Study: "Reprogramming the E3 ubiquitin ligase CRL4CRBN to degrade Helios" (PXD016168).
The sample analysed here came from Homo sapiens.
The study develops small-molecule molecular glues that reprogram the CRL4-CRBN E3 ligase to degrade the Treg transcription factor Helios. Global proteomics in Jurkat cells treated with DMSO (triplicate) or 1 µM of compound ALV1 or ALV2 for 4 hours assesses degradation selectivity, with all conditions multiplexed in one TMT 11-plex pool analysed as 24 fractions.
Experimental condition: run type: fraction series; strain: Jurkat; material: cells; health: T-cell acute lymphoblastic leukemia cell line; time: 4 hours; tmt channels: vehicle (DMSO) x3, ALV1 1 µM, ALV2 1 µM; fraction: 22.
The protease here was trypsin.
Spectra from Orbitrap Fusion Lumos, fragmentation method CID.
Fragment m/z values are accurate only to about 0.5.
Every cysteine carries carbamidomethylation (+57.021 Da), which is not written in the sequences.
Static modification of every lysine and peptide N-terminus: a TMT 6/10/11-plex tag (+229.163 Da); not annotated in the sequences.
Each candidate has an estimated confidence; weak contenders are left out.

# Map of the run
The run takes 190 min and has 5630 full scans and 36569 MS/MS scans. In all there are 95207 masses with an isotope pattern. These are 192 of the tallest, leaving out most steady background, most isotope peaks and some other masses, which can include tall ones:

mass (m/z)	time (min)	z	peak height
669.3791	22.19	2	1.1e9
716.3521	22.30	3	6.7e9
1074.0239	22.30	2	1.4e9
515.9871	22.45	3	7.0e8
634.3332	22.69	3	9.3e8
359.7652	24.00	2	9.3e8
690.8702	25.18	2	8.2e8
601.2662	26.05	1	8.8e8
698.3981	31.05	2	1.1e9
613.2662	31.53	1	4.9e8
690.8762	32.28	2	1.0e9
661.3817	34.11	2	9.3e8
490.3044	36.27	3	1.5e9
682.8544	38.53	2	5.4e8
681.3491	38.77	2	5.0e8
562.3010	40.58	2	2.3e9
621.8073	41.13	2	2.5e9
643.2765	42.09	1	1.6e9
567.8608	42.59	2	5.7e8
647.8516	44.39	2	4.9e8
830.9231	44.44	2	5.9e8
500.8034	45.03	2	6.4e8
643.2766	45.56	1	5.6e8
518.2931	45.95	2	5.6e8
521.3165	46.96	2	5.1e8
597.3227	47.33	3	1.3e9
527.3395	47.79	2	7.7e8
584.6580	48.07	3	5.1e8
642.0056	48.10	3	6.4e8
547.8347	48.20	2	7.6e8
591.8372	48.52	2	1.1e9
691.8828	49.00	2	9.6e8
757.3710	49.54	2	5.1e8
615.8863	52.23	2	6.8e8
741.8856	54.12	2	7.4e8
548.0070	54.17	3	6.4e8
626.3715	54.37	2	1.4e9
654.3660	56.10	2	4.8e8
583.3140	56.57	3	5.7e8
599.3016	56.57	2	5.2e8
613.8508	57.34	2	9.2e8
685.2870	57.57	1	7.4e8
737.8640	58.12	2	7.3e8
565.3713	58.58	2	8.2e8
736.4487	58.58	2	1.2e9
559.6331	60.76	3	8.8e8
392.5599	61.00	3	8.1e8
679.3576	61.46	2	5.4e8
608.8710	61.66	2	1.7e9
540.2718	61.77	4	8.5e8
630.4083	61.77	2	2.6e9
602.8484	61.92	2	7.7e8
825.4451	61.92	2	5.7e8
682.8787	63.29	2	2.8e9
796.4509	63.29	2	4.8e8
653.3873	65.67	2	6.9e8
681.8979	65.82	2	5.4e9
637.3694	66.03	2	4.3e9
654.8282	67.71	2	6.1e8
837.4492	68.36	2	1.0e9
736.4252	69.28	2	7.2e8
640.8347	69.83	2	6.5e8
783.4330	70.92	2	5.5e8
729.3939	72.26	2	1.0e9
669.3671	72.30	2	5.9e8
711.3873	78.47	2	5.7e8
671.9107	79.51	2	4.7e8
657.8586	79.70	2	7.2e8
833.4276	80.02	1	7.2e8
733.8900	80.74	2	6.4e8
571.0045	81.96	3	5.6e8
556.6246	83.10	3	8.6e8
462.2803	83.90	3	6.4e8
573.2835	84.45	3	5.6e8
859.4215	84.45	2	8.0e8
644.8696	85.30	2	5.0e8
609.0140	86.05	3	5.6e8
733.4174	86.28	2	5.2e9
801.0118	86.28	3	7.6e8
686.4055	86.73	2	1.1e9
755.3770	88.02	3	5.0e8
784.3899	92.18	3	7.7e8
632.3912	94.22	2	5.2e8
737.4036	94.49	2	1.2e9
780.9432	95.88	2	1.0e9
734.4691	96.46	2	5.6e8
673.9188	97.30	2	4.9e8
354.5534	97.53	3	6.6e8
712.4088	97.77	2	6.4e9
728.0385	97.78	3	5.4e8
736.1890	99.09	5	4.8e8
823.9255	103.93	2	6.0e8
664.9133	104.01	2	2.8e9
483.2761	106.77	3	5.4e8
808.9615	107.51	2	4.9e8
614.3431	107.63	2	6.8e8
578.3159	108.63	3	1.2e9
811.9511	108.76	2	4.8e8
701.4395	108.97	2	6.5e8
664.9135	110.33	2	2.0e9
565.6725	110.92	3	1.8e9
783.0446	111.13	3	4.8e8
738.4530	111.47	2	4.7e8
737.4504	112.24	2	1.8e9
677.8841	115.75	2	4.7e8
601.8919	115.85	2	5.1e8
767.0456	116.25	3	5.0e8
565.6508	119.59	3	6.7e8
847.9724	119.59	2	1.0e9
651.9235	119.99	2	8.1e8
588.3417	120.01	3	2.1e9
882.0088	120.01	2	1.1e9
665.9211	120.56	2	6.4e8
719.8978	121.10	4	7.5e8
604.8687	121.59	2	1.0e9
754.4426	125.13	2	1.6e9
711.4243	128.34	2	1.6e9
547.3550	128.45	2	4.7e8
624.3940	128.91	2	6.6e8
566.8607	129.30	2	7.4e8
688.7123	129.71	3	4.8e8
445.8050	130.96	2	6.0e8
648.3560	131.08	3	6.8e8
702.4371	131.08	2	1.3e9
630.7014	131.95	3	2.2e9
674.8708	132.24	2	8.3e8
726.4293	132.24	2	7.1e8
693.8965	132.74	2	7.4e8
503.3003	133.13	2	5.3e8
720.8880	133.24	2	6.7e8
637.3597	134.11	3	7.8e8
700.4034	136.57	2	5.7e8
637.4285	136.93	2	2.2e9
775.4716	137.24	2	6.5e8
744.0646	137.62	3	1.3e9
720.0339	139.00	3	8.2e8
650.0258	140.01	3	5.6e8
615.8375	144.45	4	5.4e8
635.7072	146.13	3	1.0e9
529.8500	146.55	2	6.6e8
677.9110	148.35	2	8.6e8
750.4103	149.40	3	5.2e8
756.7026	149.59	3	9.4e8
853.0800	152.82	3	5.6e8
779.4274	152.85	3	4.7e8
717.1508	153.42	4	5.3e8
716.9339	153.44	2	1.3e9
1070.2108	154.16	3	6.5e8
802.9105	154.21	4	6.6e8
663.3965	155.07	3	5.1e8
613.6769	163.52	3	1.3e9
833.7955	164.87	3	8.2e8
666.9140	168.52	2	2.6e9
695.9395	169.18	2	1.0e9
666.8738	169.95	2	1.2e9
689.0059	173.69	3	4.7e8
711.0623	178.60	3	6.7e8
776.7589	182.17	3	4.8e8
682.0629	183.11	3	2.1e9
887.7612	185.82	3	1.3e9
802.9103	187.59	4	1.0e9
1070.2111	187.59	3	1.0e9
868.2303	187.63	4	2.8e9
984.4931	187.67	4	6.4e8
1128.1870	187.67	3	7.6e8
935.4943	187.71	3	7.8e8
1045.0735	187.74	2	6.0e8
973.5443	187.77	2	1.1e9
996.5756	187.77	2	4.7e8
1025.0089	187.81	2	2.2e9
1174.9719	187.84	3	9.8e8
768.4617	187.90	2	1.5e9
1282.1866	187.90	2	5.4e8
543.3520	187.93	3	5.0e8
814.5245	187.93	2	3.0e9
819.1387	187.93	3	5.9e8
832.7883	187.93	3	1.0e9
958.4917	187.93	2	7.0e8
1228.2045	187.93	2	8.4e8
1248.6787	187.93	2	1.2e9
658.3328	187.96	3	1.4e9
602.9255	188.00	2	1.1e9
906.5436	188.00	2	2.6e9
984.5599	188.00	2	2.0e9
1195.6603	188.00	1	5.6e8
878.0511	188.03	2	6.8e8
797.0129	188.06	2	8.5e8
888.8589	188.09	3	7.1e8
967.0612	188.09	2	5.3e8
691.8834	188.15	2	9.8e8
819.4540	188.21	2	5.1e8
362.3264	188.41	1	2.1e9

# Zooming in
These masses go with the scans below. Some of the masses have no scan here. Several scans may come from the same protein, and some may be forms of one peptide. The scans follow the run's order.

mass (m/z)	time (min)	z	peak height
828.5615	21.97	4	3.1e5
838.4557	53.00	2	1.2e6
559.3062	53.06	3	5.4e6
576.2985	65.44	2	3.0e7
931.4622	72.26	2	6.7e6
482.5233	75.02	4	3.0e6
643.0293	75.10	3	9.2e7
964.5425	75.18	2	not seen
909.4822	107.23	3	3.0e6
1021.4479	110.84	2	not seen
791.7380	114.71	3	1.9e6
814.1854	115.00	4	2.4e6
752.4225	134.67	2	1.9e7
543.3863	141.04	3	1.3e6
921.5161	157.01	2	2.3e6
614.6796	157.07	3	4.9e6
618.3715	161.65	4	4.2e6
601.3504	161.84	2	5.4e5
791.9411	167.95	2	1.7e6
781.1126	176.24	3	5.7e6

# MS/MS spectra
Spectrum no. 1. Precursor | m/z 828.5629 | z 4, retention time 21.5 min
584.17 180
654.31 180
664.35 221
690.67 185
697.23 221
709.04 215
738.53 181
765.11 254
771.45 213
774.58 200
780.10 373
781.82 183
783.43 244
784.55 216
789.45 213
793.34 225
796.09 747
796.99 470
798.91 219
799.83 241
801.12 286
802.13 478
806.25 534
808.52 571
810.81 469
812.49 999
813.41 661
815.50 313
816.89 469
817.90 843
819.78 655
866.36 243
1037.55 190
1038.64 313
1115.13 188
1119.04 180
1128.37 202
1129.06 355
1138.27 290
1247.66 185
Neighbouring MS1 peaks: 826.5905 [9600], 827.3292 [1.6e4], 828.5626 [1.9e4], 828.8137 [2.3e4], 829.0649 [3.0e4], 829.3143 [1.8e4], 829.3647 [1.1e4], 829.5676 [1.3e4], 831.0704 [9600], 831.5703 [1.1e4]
Marked peaks: nothing assigned
Putative peptide: unknown

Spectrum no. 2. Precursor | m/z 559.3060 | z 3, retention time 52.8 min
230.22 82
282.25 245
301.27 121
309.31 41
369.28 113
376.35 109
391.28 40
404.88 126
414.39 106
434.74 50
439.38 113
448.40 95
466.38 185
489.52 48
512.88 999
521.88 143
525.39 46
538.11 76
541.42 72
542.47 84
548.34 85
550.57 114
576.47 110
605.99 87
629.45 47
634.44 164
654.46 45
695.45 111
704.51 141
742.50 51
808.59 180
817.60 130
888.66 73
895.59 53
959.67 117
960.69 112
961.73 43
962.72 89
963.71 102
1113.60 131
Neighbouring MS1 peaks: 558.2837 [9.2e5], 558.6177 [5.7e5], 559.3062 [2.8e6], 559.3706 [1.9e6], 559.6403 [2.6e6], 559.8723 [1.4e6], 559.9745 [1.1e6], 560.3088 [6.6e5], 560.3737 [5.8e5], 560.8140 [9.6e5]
Marked peaks: y3 +PPR at 369.28, y4 +P at 466.38, y5 2+ +P at 282.25, y6 +A at 634.44, y7 2+ +M[Oxidation] at 391.28, y8 2+ +S at 434.74, b1 +A at 301.27, b5 at 695.45, b6 +L at 808.59, b6 2+ at 404.88, b7 +S at 895.59, b8 2+ +M[Oxidation] at 521.88, b9 +A at 1113.60, b10 2+ +P at 605.99, b11 2+ +P at 654.46, b7-H2O 2+ at 439.38, b8-H2O 2+ at 512.88, b13-H2O 2+ at 742.50, b7 2+ or y4-H2O at 448.40, b9-H2O 2+ or b4-H2O at 548.34
Putative peptide: APPAELSM[Oxidation]APPPPR
Confidence: 99%
Protein: E3 ubiquitin-protein ligase Hakai (CBLL1, Q75N03)

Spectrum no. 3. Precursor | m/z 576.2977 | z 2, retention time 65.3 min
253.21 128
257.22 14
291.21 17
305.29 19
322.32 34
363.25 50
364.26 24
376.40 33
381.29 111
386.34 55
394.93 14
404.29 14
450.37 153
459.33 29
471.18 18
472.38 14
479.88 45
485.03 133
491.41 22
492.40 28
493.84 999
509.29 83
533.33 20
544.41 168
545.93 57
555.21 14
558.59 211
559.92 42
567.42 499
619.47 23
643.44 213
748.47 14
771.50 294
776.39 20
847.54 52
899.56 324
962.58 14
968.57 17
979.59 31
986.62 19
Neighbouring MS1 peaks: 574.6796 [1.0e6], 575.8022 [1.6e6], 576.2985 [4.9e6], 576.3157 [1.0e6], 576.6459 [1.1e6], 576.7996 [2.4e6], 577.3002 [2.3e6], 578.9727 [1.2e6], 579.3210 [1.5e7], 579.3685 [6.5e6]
Marked peaks: y2 +SF at 253.21, y3 +Q at 381.29, y4 +Q at 509.29, b2 +DN at 459.33, b4 +LA at 643.44, b5 +Q at 771.50, b6 +Q at 899.56, b7 +S at 986.62, y3-H2O at 363.25, y4-H2O at 491.41, y4-NH3 at 492.40, b7-H2O at 968.57, a3 at 544.41, p-H2O 2+ at 567.42
Putative peptide: DNLAQQSF
Confidence: 99%
Protein: Charged multivesicular body protein 5 (CHMP5, Q9NZZ3)

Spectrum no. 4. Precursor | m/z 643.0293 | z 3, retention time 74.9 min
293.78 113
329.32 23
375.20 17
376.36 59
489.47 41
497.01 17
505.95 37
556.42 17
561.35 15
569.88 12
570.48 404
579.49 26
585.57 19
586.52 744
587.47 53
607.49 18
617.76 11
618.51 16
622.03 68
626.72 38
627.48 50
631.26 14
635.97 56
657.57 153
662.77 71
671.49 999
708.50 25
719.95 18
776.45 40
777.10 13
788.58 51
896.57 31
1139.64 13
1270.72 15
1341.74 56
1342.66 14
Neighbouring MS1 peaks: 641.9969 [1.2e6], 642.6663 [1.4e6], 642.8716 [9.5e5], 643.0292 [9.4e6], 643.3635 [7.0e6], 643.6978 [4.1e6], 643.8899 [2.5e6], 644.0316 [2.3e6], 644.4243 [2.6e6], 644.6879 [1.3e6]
Marked peaks: y1 +K at 376.36, y2 +L at 489.47, y3 +P at 586.52, y3 2+ at 293.78, y4 +A at 657.57, y4 2+ at 329.32, y5 +M at 788.58, b3 +HLV at 579.49, b4 +E at 708.50, b6 +ST at 896.57, b7 2+ +N at 505.95, b8 +E at 1139.64, b8 2+ at 570.48, b9 +M at 1270.72, b9 2+ at 635.97, b10 +A at 1341.74, b10 2+ at 671.49, b12 2+ +PL at 776.45, y3 isotope at 587.47, b10 isotope at 1342.66
Putative peptide: HLVESTNEMAPLK
Confidence: 99%
Protein: UDP-glucose:glycoprotein glucosyltransferase 1 (UGGT1, Q9NYU2)

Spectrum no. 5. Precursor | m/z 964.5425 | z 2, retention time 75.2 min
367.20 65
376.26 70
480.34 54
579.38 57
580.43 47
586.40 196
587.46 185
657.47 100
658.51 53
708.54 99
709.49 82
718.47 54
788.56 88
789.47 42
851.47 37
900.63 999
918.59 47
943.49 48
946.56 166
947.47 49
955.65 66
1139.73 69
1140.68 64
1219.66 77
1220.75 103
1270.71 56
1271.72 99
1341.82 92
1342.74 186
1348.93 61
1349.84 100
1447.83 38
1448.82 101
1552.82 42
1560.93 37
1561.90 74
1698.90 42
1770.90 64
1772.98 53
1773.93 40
Marked peaks: y1 +K at 376.26, y3 +PL at 586.40, y4 +A at 657.47, y5 +M at 788.56, y9 at 1219.66, y10 +E at 1348.93, y11 +V at 1447.83, y12 +L at 1560.93, b1 +H at 367.20, b2 +L at 480.34, b3 +V at 579.38, b4 +E at 708.54, b8 at 1139.73, b9 +M at 1270.71, b10 +A at 1341.82, y6-NH3 at 900.63, y4 isotope at 658.51, y5 isotope at 789.47
Putative peptide: HLVESTNEMAPLK selected as M+1
Confidence: 98%
Protein: UDP-glucose:glycoprotein glucosyltransferase 1 (UGGT1, Q9NYU2)

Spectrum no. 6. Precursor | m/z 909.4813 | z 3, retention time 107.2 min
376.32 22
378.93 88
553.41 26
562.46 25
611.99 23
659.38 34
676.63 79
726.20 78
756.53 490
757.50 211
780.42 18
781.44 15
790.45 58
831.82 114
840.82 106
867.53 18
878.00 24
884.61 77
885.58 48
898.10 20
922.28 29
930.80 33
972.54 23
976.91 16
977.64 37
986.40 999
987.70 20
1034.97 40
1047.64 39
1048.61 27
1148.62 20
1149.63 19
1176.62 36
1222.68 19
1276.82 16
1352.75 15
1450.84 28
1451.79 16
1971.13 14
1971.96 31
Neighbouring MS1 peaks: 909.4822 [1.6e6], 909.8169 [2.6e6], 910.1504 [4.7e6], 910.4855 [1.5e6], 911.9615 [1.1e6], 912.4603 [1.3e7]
Marked peaks: y1 +K at 376.32, y2 +W at 562.46, y3 +P at 659.38, y4 +P at 756.53, y4 2+ at 378.93, y5 +Q at 884.61, y6 +Y at 1047.64, y7 +T at 1148.62, y8 +Q at 1276.82, b5 at 780.42, b10 at 1222.68, b10 2+ at 611.99, b11 2+ +E at 676.63, b12 +V at 1450.84, b12 2+ at 726.20, b14 2+ +QT at 840.82, b15 2+ +Y at 922.28, b16 +Q at 1971.13, b16 2+ at 986.40, b14-H2O 2+ or b14-NH3 2+ at 831.82, y4 isotope at 757.50, y5 isotope at 885.58, y6 isotope at 1048.61, b12 isotope at 1451.79
Putative peptide: HENAVQGSAVEVQTYQPPWK
Confidence: 99%
Protein: Insulin gene enhancer protein ISL-2 (ISL2, Q96A47)

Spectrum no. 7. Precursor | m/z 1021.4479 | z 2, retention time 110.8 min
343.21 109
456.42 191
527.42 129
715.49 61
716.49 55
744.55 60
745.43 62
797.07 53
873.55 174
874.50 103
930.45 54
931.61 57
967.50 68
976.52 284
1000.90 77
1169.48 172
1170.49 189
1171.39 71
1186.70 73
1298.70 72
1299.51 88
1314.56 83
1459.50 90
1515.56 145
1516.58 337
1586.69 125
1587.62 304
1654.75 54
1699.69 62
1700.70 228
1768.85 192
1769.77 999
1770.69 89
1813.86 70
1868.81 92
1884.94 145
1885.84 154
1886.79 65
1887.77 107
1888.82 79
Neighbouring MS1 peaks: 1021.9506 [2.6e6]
Marked peaks: y9 at 1169.48, y10 +E at 1298.70, y12 +GC at 1515.56, y13 +A at 1586.69, y14 +L at 1699.69, b1 +L at 343.21, b2 +L at 456.42, b3 +A at 527.42, b5 +GC at 744.55, b6 +E at 873.55, b7 +G at 930.45, b13 at 1768.85, b6 isotope at 874.50
Putative peptide: LLAGCEGGCCCWDVR
Confidence: 99%
Protein: Leucine-rich repeat and WD repeat-containing protein 1 (LRWD1, Q9UFC0)

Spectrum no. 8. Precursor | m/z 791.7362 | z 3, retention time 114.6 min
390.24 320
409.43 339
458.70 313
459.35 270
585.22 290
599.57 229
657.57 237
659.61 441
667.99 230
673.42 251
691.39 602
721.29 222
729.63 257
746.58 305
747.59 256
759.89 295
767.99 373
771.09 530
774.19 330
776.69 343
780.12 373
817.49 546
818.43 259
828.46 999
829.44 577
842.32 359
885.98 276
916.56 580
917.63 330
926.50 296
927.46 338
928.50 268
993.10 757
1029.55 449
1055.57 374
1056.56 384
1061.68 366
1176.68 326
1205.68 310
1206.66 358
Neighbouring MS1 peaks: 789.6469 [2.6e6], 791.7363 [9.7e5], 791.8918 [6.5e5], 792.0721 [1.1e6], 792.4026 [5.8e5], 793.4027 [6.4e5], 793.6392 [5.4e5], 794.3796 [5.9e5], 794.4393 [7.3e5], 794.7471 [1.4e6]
Marked peaks: y3 +NTR at 390.24, y6 +SVD at 691.39, y7 +H at 828.46, y8 +V at 927.46, y9 +Q at 1055.57, y10 2+ +I at 585.22, y12 2+ +CE at 729.63, b5 at 746.58, b6 +A at 817.49, b7 +V at 916.56, b9 +CE at 1205.68, b13 2+ at 842.32, y6-H2O at 673.42, a3 at 459.35, b6 isotope at 818.43, y7 isotope at 829.44, b7 isotope at 917.63
Putative peptide: GSIQMAVCEIQVHSVDNTR
Confidence: 99%
Protein: Pleckstrin homology domain-containing family A member 8 (PLEKHA8, Q96JA3)

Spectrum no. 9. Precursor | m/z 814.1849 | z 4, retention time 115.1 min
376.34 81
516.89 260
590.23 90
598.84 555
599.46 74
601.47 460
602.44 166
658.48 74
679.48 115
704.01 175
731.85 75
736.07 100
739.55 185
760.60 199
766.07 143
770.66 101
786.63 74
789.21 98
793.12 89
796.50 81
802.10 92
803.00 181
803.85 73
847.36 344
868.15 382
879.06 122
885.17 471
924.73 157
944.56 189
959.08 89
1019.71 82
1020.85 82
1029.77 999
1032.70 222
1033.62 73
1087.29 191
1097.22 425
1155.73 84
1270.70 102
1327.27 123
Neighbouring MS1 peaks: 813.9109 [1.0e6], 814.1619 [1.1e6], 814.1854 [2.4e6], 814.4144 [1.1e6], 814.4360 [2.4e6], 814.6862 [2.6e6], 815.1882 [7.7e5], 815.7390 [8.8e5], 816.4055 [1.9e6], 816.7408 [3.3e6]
Marked peaks: y1 +K at 376.34, y3 +PQ at 601.47, y12 2+ at 789.21, y14 2+ +TG at 868.15, y15 2+ +L at 924.73, y17 2+ +PL at 1029.77, y18 2+ +D at 1087.29, y19 2+ +H at 1155.73, b6 at 944.56, b8 2+ +HD at 598.84, b10 2+ +PL at 704.01, b11 2+ +L at 760.60, b17 2+ at 1019.71, b22 2+ at 1327.27, b22 3+ at 885.17, b12-H2O 2+ at 802.10, y11 2+ or y4-H2O at 739.55, y3 isotope at 602.44
Putative peptide: CLQNAQHDPLLTGVSSSTNPFRPQK
Confidence: 90%
Protein: Guanine nucleotide-binding protein G(I)/G(S)/G(O) subunit gamma-5B (GNG5B, A0A804HLA8) (or a close relative)

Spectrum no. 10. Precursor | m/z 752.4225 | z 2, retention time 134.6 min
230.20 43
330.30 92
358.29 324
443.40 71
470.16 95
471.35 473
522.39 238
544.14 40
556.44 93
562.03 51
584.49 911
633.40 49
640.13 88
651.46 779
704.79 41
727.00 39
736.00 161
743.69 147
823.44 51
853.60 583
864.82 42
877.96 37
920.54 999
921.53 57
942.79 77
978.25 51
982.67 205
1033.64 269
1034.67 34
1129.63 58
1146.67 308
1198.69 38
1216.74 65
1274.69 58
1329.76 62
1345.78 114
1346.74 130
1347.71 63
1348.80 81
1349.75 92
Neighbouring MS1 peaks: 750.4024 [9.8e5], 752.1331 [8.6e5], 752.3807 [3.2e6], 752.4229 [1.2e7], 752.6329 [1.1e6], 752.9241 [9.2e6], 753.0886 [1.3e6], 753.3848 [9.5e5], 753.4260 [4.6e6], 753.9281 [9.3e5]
Marked peaks: y4 at 522.39, y5 +E at 651.46, y7 +GD at 823.44, y8 +P at 920.54, y9 +L at 1033.64, y10 +L at 1146.67, b1 +Q at 358.29, b2 +L at 471.35, b3 +L at 584.49, b6 +PGD at 853.60, b7 +E at 982.67, b9 +FS at 1216.74, b10 +L at 1329.76, y5-H2O at 633.40, b9-H2O at 1198.69, a1 at 330.30, a2 at 443.40, a3 at 556.44, p-H2O 2+ at 743.69, y8 isotope at 921.53, y9 isotope at 1034.67
Putative peptide: QLLPGDEFSLR
Confidence: 99%
Protein: Insulin gene enhancer protein ISL-2 (ISL2, Q96A47)

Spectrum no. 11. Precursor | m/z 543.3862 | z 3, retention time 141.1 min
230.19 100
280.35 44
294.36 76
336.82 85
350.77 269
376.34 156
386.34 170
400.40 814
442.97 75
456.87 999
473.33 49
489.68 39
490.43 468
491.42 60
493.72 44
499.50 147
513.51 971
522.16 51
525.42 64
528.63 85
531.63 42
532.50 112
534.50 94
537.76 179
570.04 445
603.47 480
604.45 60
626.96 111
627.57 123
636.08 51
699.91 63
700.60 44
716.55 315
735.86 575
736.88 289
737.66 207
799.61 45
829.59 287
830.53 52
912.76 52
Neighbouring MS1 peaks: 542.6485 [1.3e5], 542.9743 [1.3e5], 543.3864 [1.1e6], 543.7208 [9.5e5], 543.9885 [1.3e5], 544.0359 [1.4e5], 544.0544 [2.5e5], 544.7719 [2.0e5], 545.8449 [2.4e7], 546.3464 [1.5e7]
Marked peaks: y1 +K at 376.34, y2 +N at 490.43, y3 +L at 603.47, y4 +I at 716.55, y5 +L at 829.59, b1 2+ +K at 294.36, b2 +L at 700.60, b2 2+ at 350.77, b3 +V at 799.61, b3 2+ at 400.40, b4 +L at 912.76, b4 2+ at 456.87, b5 2+ +I at 513.51, b6 2+ +L at 570.04, b7 2+ +N at 626.96, y2-NH3 at 473.33, p-H2O 3+ at 537.76, y2 isotope at 491.42, y3 isotope at 604.45, y5 isotope at 830.53
Putative peptide: KLVLILNK
Confidence: 99%
Protein: Guanine nucleotide-binding protein-like 3 (GNL3, Q9BVP2)

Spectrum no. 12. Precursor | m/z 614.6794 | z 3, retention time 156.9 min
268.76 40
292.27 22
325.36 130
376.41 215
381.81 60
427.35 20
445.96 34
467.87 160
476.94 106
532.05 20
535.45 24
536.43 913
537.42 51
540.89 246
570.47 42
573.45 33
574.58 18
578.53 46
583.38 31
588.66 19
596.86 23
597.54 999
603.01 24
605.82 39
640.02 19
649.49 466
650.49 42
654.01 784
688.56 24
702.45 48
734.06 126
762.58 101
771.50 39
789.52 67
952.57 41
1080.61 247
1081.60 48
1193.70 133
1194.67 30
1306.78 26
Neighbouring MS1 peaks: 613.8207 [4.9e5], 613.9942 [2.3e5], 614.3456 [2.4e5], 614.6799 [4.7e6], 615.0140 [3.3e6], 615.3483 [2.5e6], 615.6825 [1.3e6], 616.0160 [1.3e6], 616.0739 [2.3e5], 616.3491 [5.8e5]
Marked peaks: y1 +K at 376.41, y2 +C at 536.43, y2 2+ at 268.76, y3 +I at 649.49, y3 2+ at 325.36, y4 +I at 762.58, y4 2+ at 381.81, y5 2+ +Q at 445.96, b3 +PFV at 573.45, b4 +E at 702.45, b5 +S at 789.52, b6 +Y at 952.57, b6 2+ at 476.94, b7 +Q at 1080.61, b7 2+ at 540.89, b8 +I at 1193.70, b8 2+ at 597.54, b9 +I at 1306.78, b9 2+ at 654.01, b10 2+ +C at 734.06, b5-H2O at 771.50, b6-H2O 2+ at 467.87, y2 isotope at 537.42, y3 isotope at 650.49, b7 isotope at 1081.60, b8 isotope at 1194.67
Putative peptide: PFVESYQIICK
Confidence: 99%
Protein: Dihydroxyacetone phosphate acyltransferase (GNPAT, O15228)

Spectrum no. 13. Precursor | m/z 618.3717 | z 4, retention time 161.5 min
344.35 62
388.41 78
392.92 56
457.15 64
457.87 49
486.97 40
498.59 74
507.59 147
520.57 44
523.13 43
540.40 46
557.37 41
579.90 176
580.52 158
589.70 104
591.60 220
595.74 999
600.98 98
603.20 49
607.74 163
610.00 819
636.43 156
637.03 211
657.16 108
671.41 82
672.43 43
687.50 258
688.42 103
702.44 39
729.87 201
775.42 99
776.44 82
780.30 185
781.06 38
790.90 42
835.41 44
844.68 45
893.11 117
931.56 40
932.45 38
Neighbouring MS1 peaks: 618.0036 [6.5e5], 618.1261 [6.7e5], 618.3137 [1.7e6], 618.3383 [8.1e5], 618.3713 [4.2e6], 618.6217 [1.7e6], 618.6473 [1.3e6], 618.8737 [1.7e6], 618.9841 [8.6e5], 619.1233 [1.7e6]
Marked peaks: y4 at 687.50, y4 2+ at 344.35, y6 2+ +NK at 579.90, y7 2+ +I at 636.43, y8 2+ +W at 729.87, y9 2+ +T at 780.30, b3 +EVV at 557.37, b4 +N at 671.41, b7 2+ +IQT at 507.59, b9 2+ +WI at 657.16, b8-H2O 2+ at 591.60, b4 isotope at 672.43, y4 isotope at 688.42
Putative peptide: EVVNIQTWINKPDVK
Confidence: 99%
Protein: TBC1 domain family member 23 (TBC1D23, Q9NUY8)

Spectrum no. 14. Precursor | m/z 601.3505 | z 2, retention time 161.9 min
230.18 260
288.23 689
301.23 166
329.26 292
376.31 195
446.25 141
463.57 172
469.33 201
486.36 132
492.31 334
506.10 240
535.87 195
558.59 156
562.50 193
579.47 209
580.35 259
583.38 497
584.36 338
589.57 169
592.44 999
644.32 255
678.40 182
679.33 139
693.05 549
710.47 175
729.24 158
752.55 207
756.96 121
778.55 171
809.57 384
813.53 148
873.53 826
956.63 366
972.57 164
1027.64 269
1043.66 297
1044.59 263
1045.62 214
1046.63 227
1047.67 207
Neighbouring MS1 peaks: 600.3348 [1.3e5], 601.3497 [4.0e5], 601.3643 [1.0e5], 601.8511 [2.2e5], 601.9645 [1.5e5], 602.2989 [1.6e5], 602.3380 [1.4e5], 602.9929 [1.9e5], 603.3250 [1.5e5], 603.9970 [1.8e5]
Marked peaks: y6 at 710.47, y7 +Y at 873.53, b1 +V at 329.26, b2 +Y at 492.31, b4 +IF at 752.55, b5 +G at 809.57, b6 +F at 956.63, b7 +A at 1027.64, y3-NH3 at 376.31, y5-NH3 at 580.35, a1 at 301.23, p-H2O 2+ at 592.44
Putative peptide: VYIFGFAR
Confidence: 99%
Protein: T-cell surface glycoprotein CD1b (CD1B, P29016)

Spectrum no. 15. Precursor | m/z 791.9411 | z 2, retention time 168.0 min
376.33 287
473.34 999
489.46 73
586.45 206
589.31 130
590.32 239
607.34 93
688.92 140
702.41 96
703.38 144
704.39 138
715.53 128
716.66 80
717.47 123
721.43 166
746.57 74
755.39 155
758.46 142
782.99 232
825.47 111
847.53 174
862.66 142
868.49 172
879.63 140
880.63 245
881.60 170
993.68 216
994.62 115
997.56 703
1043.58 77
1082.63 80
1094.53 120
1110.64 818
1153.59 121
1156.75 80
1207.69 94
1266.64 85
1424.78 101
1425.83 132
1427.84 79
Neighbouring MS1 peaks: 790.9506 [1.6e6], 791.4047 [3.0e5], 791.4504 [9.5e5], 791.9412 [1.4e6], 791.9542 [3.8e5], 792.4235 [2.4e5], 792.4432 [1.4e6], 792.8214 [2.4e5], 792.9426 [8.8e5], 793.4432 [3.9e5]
Marked peaks: y1 +K at 376.33, y2 +P at 473.34, y3 +I at 586.45, y4 +E at 715.53, y5 +F at 862.66, y6 +M at 993.68, y7 +C at 1153.59, y8 +L at 1266.64, b3 +SLC at 590.32, b4 +M at 721.43, b5 +F at 868.49, b6 +E at 997.56, b7 +I at 1110.64, b8 +P at 1207.69, b4-H2O at 703.38, a7 at 1082.63, p-H2O 2+ at 782.99, y6 isotope at 994.62
Putative peptide: SLCMFEIPK
Confidence: 99%
Protein: Mediator of RNA polymerase II transcription subunit 9 (MED9, Q9NWA0)

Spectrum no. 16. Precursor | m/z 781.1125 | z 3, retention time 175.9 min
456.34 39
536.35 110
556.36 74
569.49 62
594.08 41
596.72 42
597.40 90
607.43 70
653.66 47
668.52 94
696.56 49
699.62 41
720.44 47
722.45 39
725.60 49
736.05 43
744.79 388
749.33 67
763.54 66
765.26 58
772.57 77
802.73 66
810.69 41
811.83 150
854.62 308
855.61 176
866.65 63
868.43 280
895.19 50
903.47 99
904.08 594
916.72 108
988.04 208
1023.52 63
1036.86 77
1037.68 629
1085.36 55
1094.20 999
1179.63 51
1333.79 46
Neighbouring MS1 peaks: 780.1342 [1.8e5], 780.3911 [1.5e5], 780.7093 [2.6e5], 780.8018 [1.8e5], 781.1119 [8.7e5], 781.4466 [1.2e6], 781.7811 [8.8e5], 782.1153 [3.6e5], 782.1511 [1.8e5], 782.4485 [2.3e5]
Marked peaks: y5 at 536.35, y6 +A at 607.43, y7 +L at 720.44, y12 2+ at 594.08, y13 +F at 1333.79, y15 2+ +PG at 744.79, b2 +IL at 456.34, b3 +I at 569.49, b4 +V at 668.52, b5 +G at 725.60, b6 +E at 854.62, b12 2+ at 699.62, b14 2+ +SH at 811.83, b15 2+ +L at 868.43, b16 2+ +A at 903.47, b18 2+ +PA at 988.04, y11-H2O 2+ at 556.36, b6 isotope at 855.61
Putative peptide: ILIVGEPGFGQGSHLAPAVIH
Confidence: 99%
Protein: ATPase family AAA domain-containing protein 2 (ATAD2, Q6PL18)

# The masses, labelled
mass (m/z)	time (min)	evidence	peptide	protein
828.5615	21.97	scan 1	no label	-
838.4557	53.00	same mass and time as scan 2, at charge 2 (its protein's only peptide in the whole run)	APPAELSM[Oxidation]APPPPR	CBLL1 (rests on one peptide)
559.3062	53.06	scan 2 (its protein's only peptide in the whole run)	APPAELSM[Oxidation]APPPPR	CBLL1 (rests on one peptide)
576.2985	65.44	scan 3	DNLAQQSF	CHMP5
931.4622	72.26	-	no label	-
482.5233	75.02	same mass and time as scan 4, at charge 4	HLVESTNEMAPLK	UGGT1
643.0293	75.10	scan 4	HLVESTNEMAPLK	UGGT1
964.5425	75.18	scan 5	HLVESTNEMAPLK selected as M+1	UGGT1
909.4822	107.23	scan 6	HENAVQGSAVEVQTYQPPWK	ISL2
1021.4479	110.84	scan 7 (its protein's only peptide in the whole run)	LLAGCEGGCCCWDVR	LRWD1 (rests on one peptide)
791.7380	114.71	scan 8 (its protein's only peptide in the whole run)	GSIQMAVCEIQVHSVDNTR	PLEKHA8 (rests on one peptide)
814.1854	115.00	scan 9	CLQNAQHDPLLTGVSSSTNPFRPQK	GNG5B (or a close relative)
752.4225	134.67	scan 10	QLLPGDEFSLR	ISL2
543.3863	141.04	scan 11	KLVLILNK	GNL3
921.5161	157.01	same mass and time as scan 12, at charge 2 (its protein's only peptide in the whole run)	PFVESYQIICK	GNPAT (rests on one peptide)
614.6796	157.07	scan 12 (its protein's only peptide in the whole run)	PFVESYQIICK	GNPAT (rests on one peptide)
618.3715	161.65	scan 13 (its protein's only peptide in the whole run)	EVVNIQTWINKPDVK	TBC1D23 (rests on one peptide)
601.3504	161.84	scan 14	VYIFGFAR	CD1B
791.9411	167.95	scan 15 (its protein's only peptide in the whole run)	SLCMFEIPK	MED9 (rests on one peptide)
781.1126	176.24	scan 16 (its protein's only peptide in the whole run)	ILIVGEPGFGQGSHLAPAVIH	ATAD2 (rests on one peptide)

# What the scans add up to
- Scans 6 and 10: 2 peptides of Insulin gene enhancer protein ISL-2 (ISL2, Q96A47). These scans cover residues 123-133 and 283-302 of its 359 residues.